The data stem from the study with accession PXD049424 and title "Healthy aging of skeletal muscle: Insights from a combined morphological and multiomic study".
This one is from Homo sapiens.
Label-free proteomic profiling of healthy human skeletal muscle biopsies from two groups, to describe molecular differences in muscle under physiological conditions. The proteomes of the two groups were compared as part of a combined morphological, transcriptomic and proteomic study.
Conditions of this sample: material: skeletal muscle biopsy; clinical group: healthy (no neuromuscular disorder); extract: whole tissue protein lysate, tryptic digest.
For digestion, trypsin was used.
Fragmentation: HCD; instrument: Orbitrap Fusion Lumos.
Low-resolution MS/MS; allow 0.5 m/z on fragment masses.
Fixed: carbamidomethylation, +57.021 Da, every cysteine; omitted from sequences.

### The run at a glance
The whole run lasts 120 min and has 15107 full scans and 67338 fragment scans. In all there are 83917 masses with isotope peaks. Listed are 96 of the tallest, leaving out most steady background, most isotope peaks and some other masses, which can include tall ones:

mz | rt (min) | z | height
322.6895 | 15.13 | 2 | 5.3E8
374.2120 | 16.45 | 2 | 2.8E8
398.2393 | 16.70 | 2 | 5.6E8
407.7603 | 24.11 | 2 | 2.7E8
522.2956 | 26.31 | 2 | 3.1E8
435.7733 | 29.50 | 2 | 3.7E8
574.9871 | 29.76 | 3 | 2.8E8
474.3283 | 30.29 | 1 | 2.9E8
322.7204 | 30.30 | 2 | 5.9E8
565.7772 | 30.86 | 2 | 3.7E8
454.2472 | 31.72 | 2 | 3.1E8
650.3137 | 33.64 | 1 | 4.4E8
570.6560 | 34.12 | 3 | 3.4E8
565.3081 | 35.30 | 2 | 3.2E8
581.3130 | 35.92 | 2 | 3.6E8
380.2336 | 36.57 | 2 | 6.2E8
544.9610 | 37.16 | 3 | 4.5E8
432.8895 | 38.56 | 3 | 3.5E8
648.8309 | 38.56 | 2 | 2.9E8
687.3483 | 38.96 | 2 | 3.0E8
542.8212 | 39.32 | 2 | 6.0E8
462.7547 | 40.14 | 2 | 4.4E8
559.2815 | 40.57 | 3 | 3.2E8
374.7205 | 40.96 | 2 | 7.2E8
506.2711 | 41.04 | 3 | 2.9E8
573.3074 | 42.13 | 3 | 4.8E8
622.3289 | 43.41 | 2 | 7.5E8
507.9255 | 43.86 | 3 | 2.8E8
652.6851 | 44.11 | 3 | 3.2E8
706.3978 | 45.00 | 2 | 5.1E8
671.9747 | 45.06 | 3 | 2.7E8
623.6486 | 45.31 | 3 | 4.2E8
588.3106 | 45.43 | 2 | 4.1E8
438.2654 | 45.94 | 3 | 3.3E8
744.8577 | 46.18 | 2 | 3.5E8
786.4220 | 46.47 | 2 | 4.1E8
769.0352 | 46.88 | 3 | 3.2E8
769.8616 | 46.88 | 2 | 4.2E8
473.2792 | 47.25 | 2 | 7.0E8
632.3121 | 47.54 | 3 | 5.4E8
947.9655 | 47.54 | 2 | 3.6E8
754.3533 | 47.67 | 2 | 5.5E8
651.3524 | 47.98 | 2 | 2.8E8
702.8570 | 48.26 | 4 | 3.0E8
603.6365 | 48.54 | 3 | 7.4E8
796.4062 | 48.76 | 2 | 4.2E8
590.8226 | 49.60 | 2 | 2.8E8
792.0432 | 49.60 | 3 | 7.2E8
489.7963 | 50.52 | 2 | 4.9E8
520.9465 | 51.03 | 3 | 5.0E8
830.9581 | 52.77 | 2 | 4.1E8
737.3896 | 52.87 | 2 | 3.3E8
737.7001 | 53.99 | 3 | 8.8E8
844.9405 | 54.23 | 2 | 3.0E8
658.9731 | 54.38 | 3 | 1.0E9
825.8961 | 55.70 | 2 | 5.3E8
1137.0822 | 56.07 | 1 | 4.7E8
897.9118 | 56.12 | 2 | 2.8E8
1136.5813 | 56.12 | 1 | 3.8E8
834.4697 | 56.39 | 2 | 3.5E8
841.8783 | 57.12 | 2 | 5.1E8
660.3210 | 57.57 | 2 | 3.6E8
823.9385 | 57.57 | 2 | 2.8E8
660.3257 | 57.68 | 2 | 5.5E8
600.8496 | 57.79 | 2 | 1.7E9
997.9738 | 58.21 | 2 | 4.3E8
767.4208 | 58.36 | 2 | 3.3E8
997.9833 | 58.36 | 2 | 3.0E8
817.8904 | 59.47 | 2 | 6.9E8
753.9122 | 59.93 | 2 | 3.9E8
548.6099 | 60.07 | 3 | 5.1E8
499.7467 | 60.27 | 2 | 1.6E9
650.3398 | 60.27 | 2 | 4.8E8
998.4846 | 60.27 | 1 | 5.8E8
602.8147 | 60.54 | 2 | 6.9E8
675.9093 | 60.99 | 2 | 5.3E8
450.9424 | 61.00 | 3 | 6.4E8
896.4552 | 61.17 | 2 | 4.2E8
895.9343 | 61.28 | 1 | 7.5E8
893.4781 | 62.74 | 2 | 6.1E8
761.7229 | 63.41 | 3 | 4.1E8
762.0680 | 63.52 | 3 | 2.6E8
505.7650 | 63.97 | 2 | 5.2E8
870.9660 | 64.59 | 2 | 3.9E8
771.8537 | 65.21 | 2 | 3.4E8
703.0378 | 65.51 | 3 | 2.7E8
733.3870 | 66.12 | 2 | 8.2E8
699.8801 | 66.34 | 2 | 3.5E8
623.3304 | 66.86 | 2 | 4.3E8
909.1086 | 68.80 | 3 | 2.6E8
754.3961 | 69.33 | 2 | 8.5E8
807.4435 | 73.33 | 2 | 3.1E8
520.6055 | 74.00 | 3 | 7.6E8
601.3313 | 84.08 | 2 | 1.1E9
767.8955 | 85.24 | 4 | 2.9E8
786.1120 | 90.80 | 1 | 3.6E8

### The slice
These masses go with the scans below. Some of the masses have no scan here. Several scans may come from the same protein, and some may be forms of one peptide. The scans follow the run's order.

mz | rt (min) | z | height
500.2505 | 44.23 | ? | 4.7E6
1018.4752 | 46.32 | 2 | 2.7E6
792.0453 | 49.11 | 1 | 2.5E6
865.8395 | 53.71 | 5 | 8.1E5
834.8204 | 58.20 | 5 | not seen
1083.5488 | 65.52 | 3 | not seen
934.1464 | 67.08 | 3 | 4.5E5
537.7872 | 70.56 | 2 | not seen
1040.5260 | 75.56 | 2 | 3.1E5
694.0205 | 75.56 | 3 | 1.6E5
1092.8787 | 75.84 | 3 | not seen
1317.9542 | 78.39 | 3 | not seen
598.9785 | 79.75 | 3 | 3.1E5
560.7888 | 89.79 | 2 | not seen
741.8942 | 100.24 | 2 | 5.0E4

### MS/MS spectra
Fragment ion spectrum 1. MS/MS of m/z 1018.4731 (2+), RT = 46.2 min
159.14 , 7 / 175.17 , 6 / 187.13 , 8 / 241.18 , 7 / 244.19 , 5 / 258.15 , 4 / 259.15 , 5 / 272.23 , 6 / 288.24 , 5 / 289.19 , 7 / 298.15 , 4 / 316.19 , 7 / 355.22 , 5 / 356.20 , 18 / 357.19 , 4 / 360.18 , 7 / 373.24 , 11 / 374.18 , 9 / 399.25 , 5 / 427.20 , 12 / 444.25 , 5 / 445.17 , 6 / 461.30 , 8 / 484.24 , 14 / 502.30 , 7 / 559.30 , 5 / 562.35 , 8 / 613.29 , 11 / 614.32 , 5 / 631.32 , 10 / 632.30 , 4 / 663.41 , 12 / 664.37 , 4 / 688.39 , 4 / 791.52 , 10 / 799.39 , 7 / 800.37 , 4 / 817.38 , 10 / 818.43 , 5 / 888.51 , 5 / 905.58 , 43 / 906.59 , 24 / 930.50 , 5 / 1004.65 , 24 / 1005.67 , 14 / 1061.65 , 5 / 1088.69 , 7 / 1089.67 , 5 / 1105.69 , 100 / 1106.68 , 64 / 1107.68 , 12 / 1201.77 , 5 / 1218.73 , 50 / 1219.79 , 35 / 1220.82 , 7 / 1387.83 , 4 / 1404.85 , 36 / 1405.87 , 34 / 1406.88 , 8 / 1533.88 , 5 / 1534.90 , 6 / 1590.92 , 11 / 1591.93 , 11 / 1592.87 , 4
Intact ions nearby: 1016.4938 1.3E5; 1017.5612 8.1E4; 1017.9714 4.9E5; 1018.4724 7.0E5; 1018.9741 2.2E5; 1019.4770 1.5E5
Assigned peaks:
* 175.17 = y1
* 906.59 = y8
* 1005.67 = y9
* 1106.68 = y10
* 1219.79 = y11
* 1405.87 = y12
* 1534.90 = y13
* 1591.93 = y14
* 259.15 = b2
* 445.17 = b4
* 502.30 = b5
* 631.32 = b6
* 817.38 = b7
* 930.50 = b8
* 272.23 = y2-H2O
* 888.51 = y8-H2O
* 1088.69 = y10-H2O
* 1201.77 = y11-H2O
* 1387.83 = y12-H2O
* 241.18 = b2-H2O
* 356.20 = b3-H2O
* 427.20 = b4-H2O
* 484.24 = b5-H2O
* 613.29 = b6-H2O
* 799.39 = b7-H2O
* 159.14 = imm. W
* 632.30 = b6 13C
* 818.43 = b7 13C
* 1107.68 = y10 13C
* 1220.82 = y11 13C
* 1406.88 = y12 13C
* 1592.87 = y14 13C
Best match: EEDAGEWITVNQTTTAS[Formyl]R [doubtful]; or EEDAGEWITVNQTTT[Formyl]ASR [doubtful]; or EEDAGEWITVNQTT[Formyl]TASR [doubtful]; or EEDAGEWITVNQT[Formyl]TTASR [doubtful]

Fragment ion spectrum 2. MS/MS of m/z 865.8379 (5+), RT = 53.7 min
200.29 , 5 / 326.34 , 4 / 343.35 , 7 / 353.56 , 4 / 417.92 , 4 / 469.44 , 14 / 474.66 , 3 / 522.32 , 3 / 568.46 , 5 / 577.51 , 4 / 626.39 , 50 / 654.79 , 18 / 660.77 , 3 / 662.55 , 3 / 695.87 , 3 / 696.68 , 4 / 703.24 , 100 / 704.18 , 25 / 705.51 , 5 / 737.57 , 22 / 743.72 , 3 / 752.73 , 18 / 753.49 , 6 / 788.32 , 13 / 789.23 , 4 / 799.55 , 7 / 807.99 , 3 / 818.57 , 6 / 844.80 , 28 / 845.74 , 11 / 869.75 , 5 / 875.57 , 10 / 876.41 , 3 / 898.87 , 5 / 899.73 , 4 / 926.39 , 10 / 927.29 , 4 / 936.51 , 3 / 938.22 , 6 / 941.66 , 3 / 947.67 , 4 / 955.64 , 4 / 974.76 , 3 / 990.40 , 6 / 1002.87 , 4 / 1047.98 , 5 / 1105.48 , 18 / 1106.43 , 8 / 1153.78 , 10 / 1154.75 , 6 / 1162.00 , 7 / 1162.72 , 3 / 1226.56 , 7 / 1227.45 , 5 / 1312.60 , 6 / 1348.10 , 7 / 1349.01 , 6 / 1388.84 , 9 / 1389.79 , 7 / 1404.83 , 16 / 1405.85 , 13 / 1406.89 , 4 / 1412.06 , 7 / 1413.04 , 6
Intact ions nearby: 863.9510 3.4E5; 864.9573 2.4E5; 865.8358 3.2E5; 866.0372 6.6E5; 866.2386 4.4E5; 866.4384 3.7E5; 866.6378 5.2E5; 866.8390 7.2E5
Assigned peaks:
* 662.55 = y6
* 799.55 = y7
* 955.64 = y9
* 1153.78 = y11
* 577.51 = y11 2+
* 654.79 = y13 2+
* 1404.83 = y14
* 703.24 = y14 2+
* 938.22 = y19 2+
* 1002.87 = y20 2+
* 469.44 = b4
* 568.46 = b5
* 705.51 = b6
* 353.56 = b6 2+
* 818.57 = b7
* 947.67 = b8
* 788.32 = b14 2+
* 844.80 = b15 2+
* 926.39 = b16 2+
* 990.40 = b17 2+
* 1105.48 = b19 2+
* 1162.00 = b20 2+
* 875.57 = b23 3+
* 752.73 = b13 2+ or y15 2+
* 1154.75 = y11 13C
* 1405.85 = y14 13C
Best match: RLQAVHLEGEKEIAIYQDDLEGDAQVPGPPTGVHASEISR [confident]

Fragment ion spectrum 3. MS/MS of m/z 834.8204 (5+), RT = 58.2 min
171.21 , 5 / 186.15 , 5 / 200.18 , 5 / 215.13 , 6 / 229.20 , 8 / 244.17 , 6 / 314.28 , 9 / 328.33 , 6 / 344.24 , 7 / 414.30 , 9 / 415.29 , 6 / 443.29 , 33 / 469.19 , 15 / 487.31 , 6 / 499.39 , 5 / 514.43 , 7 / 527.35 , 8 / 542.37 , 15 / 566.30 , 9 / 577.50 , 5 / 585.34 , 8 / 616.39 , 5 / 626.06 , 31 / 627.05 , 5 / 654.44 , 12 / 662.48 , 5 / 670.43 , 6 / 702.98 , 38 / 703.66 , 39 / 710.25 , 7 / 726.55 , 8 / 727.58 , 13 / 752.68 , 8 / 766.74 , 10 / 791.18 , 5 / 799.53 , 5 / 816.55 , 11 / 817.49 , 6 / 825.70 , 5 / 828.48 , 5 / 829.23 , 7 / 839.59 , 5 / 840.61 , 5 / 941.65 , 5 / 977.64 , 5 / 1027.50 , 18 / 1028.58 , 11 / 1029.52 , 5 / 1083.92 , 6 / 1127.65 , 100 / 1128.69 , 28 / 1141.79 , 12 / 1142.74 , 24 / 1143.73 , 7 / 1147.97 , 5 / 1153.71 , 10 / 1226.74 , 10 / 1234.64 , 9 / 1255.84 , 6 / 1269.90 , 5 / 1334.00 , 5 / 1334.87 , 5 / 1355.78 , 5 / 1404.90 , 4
Assigned peaks:
* 662.48 = y6
* 799.53 = y7
* 1153.71 = y11
* 577.50 = y11 2+
* 654.44 = y13 2+
* 1404.90 = y14
* 702.98 = y14 2+
* 752.68 = y15 2+
* 816.55 = y16 2+
* 941.65 = y27 3+
* 314.28 = b3
* 1027.50 = b18 2+
* 1234.64 = b22 2+
* 244.17 = y2-H2O
* 487.31 = y4-NH3
* 215.13 = a2
* 626.06 = y12 2+ or y19 3+
Best match: LQ[Deamidated]AVHLEGEKEIAIYQDDLEGDAQVPGPPTGVHASEISR [tentative]; or LQAVHLEGEKEIAIYQDDLEGDAQVPGPPTGVHASEISR via the M+1 peak [doubtful]; or LQAVHLEGEKEIAIYQ[Deamidated]DDLEGDAQVPGPPTGVHASEISR [doubtful]

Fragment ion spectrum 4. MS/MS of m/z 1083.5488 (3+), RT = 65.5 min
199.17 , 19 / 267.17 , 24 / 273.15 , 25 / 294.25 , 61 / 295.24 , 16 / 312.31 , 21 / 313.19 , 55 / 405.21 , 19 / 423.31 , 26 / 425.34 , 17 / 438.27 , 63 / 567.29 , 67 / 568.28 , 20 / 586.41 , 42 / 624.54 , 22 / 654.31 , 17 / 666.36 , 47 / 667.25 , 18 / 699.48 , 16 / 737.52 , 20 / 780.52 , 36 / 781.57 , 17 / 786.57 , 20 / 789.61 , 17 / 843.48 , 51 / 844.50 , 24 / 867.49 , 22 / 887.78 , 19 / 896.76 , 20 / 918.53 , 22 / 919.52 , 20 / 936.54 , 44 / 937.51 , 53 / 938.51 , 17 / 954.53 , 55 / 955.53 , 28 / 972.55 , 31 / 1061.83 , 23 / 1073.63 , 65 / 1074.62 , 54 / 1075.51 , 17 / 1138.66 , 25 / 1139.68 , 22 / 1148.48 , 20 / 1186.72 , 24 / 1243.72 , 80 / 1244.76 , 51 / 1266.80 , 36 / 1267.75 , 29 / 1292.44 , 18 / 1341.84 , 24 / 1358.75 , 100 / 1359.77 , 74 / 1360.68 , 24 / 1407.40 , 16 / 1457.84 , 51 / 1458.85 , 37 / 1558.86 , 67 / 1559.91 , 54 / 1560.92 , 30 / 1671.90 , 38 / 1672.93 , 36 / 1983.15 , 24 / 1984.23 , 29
Assigned peaks:
* 294.25 = y2
* 423.31 = y3
* 586.41 = y4
* 699.48 = y5
* 786.57 = y6
* 843.48 = y7
* 972.55 = y8
* 1073.63 = y9
* 1186.72 = y10
* 1243.72 = y11
* 1358.75 = y12
* 1457.84 = y13
* 1558.86 = y14
* 1671.90 = y15
* 1983.15 = y18
* 1148.48 = y21 2+
* 1292.44 = y24 2+
* 1341.84 = y25 2+
* 438.27 = b3
* 567.29 = b4
* 666.36 = b5
* 867.49 = b7
* 954.53 = b8
* 1138.66 = b10
* 789.61 = b14 2+
* 896.76 = b16 2+
* 405.21 = y3-H2O
* 887.78 = b16-H2O 2+
* 273.15 = a2
* 1266.80 = b11 or b24-H2O 2+
* 568.28 = b4 13C
* 667.25 = b5 13C
* 844.50 = y7 13C
* 1074.62 = y9 13C
* 1139.68 = b10 13C
* 1244.76 = y11 13C
* 1359.77 = y12 13C
* 1458.85 = y13 13C
* 1559.91 = y14 13C
* 1672.93 = y15 13C
* 1984.23 = y18 13C
Best match: NWHEVNSSPSKPTILTVDGLTEGSLYEFK [confident]

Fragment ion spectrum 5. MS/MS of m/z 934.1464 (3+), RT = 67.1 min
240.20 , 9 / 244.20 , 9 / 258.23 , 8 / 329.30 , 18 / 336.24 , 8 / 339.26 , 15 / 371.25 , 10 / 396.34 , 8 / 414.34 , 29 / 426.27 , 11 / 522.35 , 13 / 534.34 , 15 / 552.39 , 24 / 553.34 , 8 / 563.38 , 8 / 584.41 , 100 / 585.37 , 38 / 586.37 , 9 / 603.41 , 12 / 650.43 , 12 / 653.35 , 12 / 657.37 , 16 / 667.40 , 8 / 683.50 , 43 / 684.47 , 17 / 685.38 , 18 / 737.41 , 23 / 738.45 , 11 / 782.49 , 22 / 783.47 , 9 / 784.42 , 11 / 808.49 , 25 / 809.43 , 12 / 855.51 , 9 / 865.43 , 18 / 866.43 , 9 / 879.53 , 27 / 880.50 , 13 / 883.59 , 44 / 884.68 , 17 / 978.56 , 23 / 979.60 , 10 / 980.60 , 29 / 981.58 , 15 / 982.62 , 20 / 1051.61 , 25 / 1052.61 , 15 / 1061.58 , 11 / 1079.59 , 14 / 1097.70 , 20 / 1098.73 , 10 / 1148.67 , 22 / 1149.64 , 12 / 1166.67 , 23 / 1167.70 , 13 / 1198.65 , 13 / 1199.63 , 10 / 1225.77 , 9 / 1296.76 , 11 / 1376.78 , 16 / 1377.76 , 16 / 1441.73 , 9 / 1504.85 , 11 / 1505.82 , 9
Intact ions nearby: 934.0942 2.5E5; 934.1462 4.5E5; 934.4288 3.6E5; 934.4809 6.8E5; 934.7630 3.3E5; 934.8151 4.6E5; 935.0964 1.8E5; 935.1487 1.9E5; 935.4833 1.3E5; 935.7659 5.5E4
Assigned peaks:
* 329.30 = y3
* 244.20 = y5 2+
* 584.41 = y6
* 683.50 = y7
* 782.49 = y8
* 883.59 = y9
* 982.62 = y10
* 1097.70 = y11
* 1225.77 = y12
* 1296.76 = y13
* 336.24 = b3
* 552.39 = b5
* 865.43 = b8
* 978.56 = b9
* 1079.59 = b10
* 1166.67 = b11
* 1376.78 = b13
* 1504.85 = b14
* 534.34 = b5-H2O
* 1061.58 = b10-H2O
* 1148.67 = b22-H2O 2+ or b11-H2O
* 553.34 = b5 13C
* 585.37 = y6 13C
* 684.47 = y7 13C
* 783.47 = y8 13C
* 866.43 = b8 13C
* 884.68 = y9 13C
* 979.60 = b9 13C
* 1098.73 = y11 13C
* 1167.70 = b11 13C
* 1377.76 = b13 13C
* 1505.82 = b14 13C
Best match: [Formyl]-HGLSEPSEITSPIQAQDVTVVPSAPGR [tentative]; or HGLS[Formyl]EPSEITSPIQAQDVTVVPSAPGR [doubtful]

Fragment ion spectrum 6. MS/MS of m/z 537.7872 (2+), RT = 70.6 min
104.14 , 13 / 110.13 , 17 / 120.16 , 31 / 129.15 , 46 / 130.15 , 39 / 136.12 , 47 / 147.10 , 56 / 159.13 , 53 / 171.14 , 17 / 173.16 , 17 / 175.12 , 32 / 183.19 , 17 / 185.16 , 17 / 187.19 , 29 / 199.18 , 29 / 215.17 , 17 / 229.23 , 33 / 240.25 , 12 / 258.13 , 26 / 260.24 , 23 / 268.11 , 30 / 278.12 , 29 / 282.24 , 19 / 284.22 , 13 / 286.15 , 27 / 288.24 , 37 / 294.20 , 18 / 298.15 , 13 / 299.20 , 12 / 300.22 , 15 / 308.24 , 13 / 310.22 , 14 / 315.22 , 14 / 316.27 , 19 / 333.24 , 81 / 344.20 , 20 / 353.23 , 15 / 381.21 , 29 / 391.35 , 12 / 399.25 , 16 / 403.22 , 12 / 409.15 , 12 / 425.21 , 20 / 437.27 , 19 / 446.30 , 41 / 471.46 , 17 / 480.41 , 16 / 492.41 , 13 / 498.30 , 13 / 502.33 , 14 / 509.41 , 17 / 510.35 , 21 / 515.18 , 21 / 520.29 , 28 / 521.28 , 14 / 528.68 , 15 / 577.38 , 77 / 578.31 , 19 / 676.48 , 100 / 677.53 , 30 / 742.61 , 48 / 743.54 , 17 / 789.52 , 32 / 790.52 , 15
Assigned peaks:
* 147.10 = y1
* 333.24 = y2
* 446.30 = y3
* 577.38 = y4
* 676.48 = y5
* 789.52 = y6
* 199.18 = b2
* 286.15 = b3
* 399.25 = b4
* 498.30 = b5
* 129.15 = y1-H2O
* 315.22 = y2-H2O
* 268.11 = b3-H2O
* 381.21 = b4-H2O
* 171.14 = a2
* 258.13 = a3
* 104.14 = imm. M
* 159.13 = imm. W
* 578.31 = y4 13C
* 677.53 = y5 13C
* 790.52 = y6 13C
Best match: D[Dehydrated]TSLVMLWK [tentative]; or DT[Dehydrated]SLVMLWK [doubtful]; or DTS[Dehydrated]LVMLWK [doubtful]

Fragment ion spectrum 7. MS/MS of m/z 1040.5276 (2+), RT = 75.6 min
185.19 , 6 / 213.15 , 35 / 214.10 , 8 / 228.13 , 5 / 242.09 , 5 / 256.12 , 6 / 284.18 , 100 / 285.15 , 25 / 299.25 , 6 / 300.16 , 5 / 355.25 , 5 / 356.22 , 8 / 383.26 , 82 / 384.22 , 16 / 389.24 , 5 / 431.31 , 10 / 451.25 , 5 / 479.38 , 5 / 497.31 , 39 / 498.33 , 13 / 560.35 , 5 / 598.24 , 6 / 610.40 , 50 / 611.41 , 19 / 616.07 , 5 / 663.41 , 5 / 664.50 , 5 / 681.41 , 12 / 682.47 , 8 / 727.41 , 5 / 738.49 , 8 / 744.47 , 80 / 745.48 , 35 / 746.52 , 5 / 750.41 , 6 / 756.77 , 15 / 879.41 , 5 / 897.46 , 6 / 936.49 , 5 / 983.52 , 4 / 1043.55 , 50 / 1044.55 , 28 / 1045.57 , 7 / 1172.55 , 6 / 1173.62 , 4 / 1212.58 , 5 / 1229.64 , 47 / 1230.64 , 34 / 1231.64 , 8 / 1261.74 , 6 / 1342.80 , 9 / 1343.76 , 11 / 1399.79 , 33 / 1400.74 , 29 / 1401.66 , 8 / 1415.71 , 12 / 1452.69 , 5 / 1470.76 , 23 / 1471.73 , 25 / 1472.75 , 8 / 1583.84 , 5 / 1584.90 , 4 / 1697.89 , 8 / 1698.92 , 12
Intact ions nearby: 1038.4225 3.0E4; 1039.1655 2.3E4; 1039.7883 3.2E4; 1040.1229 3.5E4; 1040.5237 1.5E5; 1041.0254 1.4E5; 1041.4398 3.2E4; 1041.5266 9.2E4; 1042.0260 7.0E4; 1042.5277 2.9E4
Assigned peaks:
* 431.31 = y3
* 560.35 = y4
* 744.47 = y6
* 1043.55 = y9
* 1172.55 = y10
* 1229.64 = y11
* 1342.80 = y12
* 1399.79 = y13
* 1470.76 = y14
* 1583.84 = y15
* 1697.89 = y16
* 213.15 = b2
* 284.18 = b3
* 383.26 = b4
* 497.31 = b5
* 610.40 = b6
* 681.41 = b7
* 738.49 = b8
* 727.41 = y6-NH3
* 1212.58 = y11-NH3
* 1452.69 = y14-H2O
* 479.38 = b5-H2O
* 663.41 = b7-H2O
* 664.50 = b7-NH3
* 1415.71 = b15-H2O
* 185.19 = a2
* 256.12 = a3
* 355.25 = a4
* 384.22 = b4 13C
* 498.33 = b5 13C
* 611.41 = b6 13C
* 745.48 = y6 13C
* 1044.55 = y9 13C
* 1173.62 = y10 13C
* 1230.64 = y11 13C
* 1400.74 = y13 13C
* 1471.73 = y14 13C
* 1584.90 = y15 13C
Best match: [Formyl]-IAAVNLAGIGEPSDPSEHFK [fairly confident]

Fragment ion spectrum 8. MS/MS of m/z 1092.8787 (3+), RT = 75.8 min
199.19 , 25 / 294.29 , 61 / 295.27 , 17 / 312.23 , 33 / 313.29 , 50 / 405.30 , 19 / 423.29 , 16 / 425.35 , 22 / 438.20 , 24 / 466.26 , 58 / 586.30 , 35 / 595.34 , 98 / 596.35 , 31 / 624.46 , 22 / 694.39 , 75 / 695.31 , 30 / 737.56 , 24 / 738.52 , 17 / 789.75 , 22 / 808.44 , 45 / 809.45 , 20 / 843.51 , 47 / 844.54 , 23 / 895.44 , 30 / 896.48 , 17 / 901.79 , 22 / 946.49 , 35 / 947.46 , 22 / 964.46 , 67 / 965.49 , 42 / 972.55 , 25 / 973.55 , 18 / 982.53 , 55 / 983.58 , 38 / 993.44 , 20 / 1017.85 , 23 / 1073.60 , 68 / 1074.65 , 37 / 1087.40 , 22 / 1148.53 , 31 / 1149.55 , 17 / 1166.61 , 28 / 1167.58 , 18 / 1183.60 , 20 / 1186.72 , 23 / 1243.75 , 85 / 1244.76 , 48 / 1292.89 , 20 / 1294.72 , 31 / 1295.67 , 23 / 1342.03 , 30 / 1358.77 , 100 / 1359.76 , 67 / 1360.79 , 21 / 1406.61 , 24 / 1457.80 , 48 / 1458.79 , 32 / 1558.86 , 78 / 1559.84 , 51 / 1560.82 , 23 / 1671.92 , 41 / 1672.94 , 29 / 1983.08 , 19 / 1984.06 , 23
Against scan 4, the neutral mass is about 27.99 Da heavier. Shared peaks include scan 4's y10, y11, y12, y13, y14, y15, y18 and y25 2+. Moved by the same mass: that scan's b3 to 466.26, b4 to 595.34, b5 to 694.39, b7 to 895.44, b8 to 982.53.
Assigned peaks:
* 294.29 = y2
* 423.29 = y3
* 586.30 = y4
* 843.51 = y7
* 972.55 = y8
* 1073.60 = y9
* 1186.72 = y10
* 1243.75 = y11
* 1358.77 = y12
* 1457.80 = y13
* 1558.86 = y14
* 1671.92 = y15
* 1983.08 = y18
* 1342.03 = y25 2+
* 1406.61 = y26 2+
* 466.26 = b3
* 595.34 = b4
* 694.39 = b5
* 808.44 = b6
* 895.44 = b7
* 982.53 = b8
* 1166.61 = b10
* 1294.72 = b11
* 1017.85 = b18 2+
* 312.23 = b2-NH3
* 964.46 = b8-H2O
* 901.79 = b16-H2O 2+
* 438.20 = a3
* 1148.53 = y21 2+ or b10-H2O
* 596.35 = b4 13C
* 695.31 = b5 13C
* 809.45 = b6 13C
* 844.54 = y7 13C
* 896.48 = b7 13C
* 965.49 = b8-H2O 13C
* 973.55 = y8 13C
* 983.58 = b8 13C
* 1074.65 = y9 13C
* 1167.58 = b10 13C
* 1244.76 = y11 13C
* 1295.67 = b11 13C
* 1359.76 = y12 13C
* 1458.79 = y13 13C
* 1559.84 = y14 13C
* 1672.94 = y15 13C
* 1984.06 = y18 13C
Best match: [Formyl]-NWHEVNSSPSKPTILTVDGLTEGSLYEFK [leaning]

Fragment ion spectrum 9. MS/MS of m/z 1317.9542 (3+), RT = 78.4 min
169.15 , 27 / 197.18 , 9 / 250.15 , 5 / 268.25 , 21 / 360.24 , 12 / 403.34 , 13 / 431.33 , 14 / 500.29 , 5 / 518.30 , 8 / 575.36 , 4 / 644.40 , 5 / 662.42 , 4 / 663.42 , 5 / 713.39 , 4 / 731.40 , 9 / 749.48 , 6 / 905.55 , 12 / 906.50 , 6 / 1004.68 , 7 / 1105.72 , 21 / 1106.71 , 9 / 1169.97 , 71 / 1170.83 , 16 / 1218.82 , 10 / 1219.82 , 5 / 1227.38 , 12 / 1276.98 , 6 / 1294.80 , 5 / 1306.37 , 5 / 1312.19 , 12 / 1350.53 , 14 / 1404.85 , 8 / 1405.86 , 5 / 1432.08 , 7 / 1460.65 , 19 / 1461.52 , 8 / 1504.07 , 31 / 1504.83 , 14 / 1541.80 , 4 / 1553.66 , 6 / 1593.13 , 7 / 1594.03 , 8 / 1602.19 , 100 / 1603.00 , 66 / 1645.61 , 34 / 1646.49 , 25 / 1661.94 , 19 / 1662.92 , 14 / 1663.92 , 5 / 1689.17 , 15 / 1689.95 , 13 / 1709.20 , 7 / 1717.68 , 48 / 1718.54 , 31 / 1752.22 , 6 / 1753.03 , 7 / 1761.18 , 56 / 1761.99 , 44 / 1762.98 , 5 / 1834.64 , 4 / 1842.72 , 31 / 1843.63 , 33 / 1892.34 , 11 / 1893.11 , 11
Assigned peaks:
* 1662.92 = y15
* 1169.97 = y20 2+
* 1227.38 = y21 2+
* 1350.53 = y23 2+
* 1432.08 = y24 2+
* 1460.65 = y25 2+
* 1504.07 = y26 2+
* 1553.66 = y27 2+
* 1602.19 = y28 2+
* 1645.61 = y29 2+
* 1689.17 = y30 2+
* 1717.68 = y31 2+
* 1761.18 = y32 2+
* 1842.72 = y33 2+
* 1892.34 = y34 2+
* 169.15 = b2
* 268.25 = b3
* 431.33 = b4
* 518.30 = b5
* 575.36 = b6
* 662.42 = b7
* 749.48 = b8
* 1218.82 = y21-H2O 2+
* 250.15 = b3-H2O
* 500.29 = b5-H2O
* 644.40 = b7-H2O
* 731.40 = b8-H2O
* 403.34 = a4
* 1004.68 = a11
* 1312.19 = precursor-H2O 3+
* 1663.92 = y15 13C
Best match: APVYSGSSPVSGYFVDFREEDAGEWITVNQTTTAS[Formyl]R [doubtful]; or APVYSGSSPVSGYFVDFREEDAGEWITVNQT[Formyl]TTASR [doubtful]; or APVYSGSSPVSGYFVDFREEDAGEWITVNQTTT[Formyl]ASR [doubtful]; or APVYSGSSPVSGYFVDFREEDAGEWITVNQTT[Formyl]TASR [doubtful]

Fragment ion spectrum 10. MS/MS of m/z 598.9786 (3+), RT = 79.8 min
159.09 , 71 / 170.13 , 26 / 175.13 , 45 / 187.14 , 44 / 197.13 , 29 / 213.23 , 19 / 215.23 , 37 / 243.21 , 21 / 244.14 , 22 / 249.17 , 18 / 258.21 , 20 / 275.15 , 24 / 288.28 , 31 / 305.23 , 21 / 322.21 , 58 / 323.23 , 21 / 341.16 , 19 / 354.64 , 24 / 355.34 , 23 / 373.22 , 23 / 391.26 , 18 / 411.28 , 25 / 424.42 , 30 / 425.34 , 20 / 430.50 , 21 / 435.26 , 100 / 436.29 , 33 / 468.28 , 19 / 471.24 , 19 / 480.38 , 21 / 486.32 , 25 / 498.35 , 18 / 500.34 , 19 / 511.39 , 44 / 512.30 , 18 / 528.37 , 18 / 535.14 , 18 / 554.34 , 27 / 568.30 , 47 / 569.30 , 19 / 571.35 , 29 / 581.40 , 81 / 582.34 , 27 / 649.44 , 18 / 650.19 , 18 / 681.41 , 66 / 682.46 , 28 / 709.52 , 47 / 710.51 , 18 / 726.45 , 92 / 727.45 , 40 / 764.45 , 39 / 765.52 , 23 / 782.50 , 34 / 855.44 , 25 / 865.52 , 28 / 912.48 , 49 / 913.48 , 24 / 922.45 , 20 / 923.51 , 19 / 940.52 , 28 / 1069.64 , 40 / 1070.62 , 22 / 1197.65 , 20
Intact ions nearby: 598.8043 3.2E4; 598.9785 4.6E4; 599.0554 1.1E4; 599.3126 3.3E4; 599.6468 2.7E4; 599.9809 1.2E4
Assigned peaks:
* 175.13 = y1
* 322.21 = y2
* 435.26 = y3
* 726.45 = y5
* 855.44 = y6
* 912.48 = y7
* 275.15 = b2
* 511.39 = b4
* 568.30 = b5
* 681.41 = b6
* 341.16 = b6 2+
* 782.50 = b7
* 940.52 = b9
* 471.24 = b9 2+
* 1069.64 = b10
* 1197.65 = b11
* 305.23 = y2-NH3
* 498.35 = y8-H2O 2+
* 764.45 = b7-H2O
* 865.52 = b8-H2O
* 436.29 = y3 13C
* 512.30 = b4 13C
* 569.30 = b5 13C
* 682.46 = b6 13C
* 727.45 = y5 13C
* 765.52 = b7-H2O 13C
* 913.48 = y7 13C
* 1070.62 = b10 13C
Best match: [Formyl]-FVVHGLTTGEQYIFR [doubtful]

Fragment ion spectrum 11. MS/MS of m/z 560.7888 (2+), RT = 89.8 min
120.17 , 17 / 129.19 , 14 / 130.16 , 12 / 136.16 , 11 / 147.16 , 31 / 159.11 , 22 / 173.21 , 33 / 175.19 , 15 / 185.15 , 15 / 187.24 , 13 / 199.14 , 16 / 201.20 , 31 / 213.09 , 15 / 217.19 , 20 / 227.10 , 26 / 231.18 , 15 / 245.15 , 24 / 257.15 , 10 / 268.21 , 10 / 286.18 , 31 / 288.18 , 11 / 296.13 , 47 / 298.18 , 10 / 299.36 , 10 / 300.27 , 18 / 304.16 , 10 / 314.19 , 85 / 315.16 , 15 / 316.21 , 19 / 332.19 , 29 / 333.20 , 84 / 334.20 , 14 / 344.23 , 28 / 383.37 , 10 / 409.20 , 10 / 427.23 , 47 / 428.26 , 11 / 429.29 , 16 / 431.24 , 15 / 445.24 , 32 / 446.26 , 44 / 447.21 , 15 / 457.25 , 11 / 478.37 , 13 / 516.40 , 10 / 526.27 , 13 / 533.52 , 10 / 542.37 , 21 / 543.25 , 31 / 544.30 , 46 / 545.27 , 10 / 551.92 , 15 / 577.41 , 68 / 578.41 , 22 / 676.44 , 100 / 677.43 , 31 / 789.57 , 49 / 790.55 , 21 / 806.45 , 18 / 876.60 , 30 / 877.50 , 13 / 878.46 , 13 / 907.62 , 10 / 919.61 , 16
Assigned peaks:
* 147.16 = y1
* 333.20 = y2
* 446.26 = y3
* 577.41 = y4
* 676.44 = y5
* 789.57 = y6
* 876.60 = y7
* 245.15 = b2
* 332.19 = b3
* 445.24 = b4
* 544.30 = b5
* 129.19 = y1-H2O
* 316.21 = y2-NH3
* 429.29 = y3-NH3
* 227.10 = b2-H2O
* 314.19 = b3-H2O
* 427.23 = b4-H2O
* 526.27 = b5-H2O
* 217.19 = a2
* 304.16 = a3
* 551.92 = precursor-H2O 2+
* 159.11 = imm. W
* 428.26 = b4-H2O 13C
* 447.21 = y3 13C
* 545.27 = b5 13C
* 578.41 = y4 13C
* 677.43 = y5 13C
* 790.55 = y6 13C
* 877.50 = y7 13C
Best match: [Formyl]-DTSLVMLWK [fairly confident]

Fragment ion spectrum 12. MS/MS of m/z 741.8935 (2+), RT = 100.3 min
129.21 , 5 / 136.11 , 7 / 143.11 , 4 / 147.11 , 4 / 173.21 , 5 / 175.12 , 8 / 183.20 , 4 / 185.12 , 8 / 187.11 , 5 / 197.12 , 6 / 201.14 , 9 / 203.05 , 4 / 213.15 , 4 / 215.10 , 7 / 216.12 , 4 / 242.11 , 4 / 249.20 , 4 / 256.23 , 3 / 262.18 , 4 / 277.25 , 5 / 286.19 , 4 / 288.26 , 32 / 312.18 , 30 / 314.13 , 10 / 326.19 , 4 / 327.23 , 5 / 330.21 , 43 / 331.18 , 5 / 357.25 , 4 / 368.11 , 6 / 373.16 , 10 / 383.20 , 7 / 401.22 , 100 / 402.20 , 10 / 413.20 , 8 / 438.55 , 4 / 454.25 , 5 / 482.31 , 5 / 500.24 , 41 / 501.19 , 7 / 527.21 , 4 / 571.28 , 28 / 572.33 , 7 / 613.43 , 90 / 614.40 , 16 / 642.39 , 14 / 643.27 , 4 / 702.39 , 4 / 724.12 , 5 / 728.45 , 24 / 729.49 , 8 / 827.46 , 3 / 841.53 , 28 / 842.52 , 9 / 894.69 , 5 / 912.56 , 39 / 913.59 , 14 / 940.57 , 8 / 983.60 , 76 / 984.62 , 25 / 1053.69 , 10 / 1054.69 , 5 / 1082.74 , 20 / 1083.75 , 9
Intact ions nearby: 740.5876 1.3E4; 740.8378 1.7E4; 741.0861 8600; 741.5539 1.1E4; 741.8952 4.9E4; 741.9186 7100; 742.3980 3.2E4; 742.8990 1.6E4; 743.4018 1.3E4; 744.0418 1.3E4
Assigned peaks:
* 175.12 = y1
* 288.26 = y2
* 613.43 = y5
* 728.45 = y6
* 841.53 = y7
* 912.56 = y8
* 983.60 = y9
* 1082.74 = y10
* 215.10 = b2
* 330.21 = b3
* 401.22 = b4
* 500.24 = b5
* 571.28 = b6
* 642.39 = b7
* 197.12 = b2-H2O
* 312.18 = b3-H2O
* 383.20 = b4-H2O
* 482.31 = b5-H2O
* 187.11 = a2
* 373.16 = a4
* 402.20 = b4 13C
* 501.19 = b5 13C
* 572.33 = b6 13C
* 614.40 = y5 13C
* 643.27 = b7 13C
* 729.49 = y6 13C
* 842.52 = y7 13C
* 913.59 = y8 13C
* 984.62 = y9 13C
* 1083.75 = y10 13C
Best match: [Formyl]-VSDAVAALDPLDLR [fairly confident]

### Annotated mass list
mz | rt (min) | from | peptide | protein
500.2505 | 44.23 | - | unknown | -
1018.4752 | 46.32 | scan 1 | EEDAGEWITVNQTTTAS[Formyl]R (site uncertain) | MYOM2
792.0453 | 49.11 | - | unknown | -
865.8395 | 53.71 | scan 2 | RLQAVHLEGEKEIAIYQDDLEGDAQVPGPPTGVHASEISR | MYOM2
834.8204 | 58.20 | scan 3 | LQ[Deamidated]AVHLEGEKEIAIYQDDLEGDAQVPGPPTGVHASEISR (only a guess) | MYOM2, if the peptide is right
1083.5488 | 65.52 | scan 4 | NWHEVNSSPSKPTILTVDGLTEGSLYEFK | MYOM2
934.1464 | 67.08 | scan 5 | [Formyl]-HGLSEPSEITSPIQAQDVTVVPSAPGR (only a guess) | MYOM2, if the peptide is right
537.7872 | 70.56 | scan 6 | D[Dehydrated]TSLVMLWK (site uncertain) | MYOM2
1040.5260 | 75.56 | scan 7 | [Formyl]-IAAVNLAGIGEPSDPSEHFK | MYOM2
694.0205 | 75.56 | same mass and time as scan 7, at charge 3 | [Formyl]-IAAVNLAGIGEPSDPSEHFK | MYOM2
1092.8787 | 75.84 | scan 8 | [Formyl]-NWHEVNSSPSKPTILTVDGLTEGSLYEFK (uncertain) | MYOM2, if the peptide is right
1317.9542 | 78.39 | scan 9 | APVYSGSSPVSGYFVDFREEDAGEWITVNQTTTAS[Formyl]R (site uncertain) | MYOM2
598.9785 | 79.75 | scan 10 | [Formyl]-FVVHGLTTGEQYIFR (only a guess) | MYOM2, if the peptide is right
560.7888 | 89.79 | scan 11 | [Formyl]-DTSLVMLWK | MYOM2
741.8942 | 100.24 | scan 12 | [Formyl]-VSDAVAALDPLDLR | MYOM2

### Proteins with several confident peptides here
- Scans 1, 2, 4, 6, 7, 9, 11 and 12: 7 peptides of Myomesin-2 (MYOM2, P54296). These scans cover residues 471-524, 756-804 and 826-870 of its 1465 residues. Scans 3, 5, 8 and 10 may belong here too.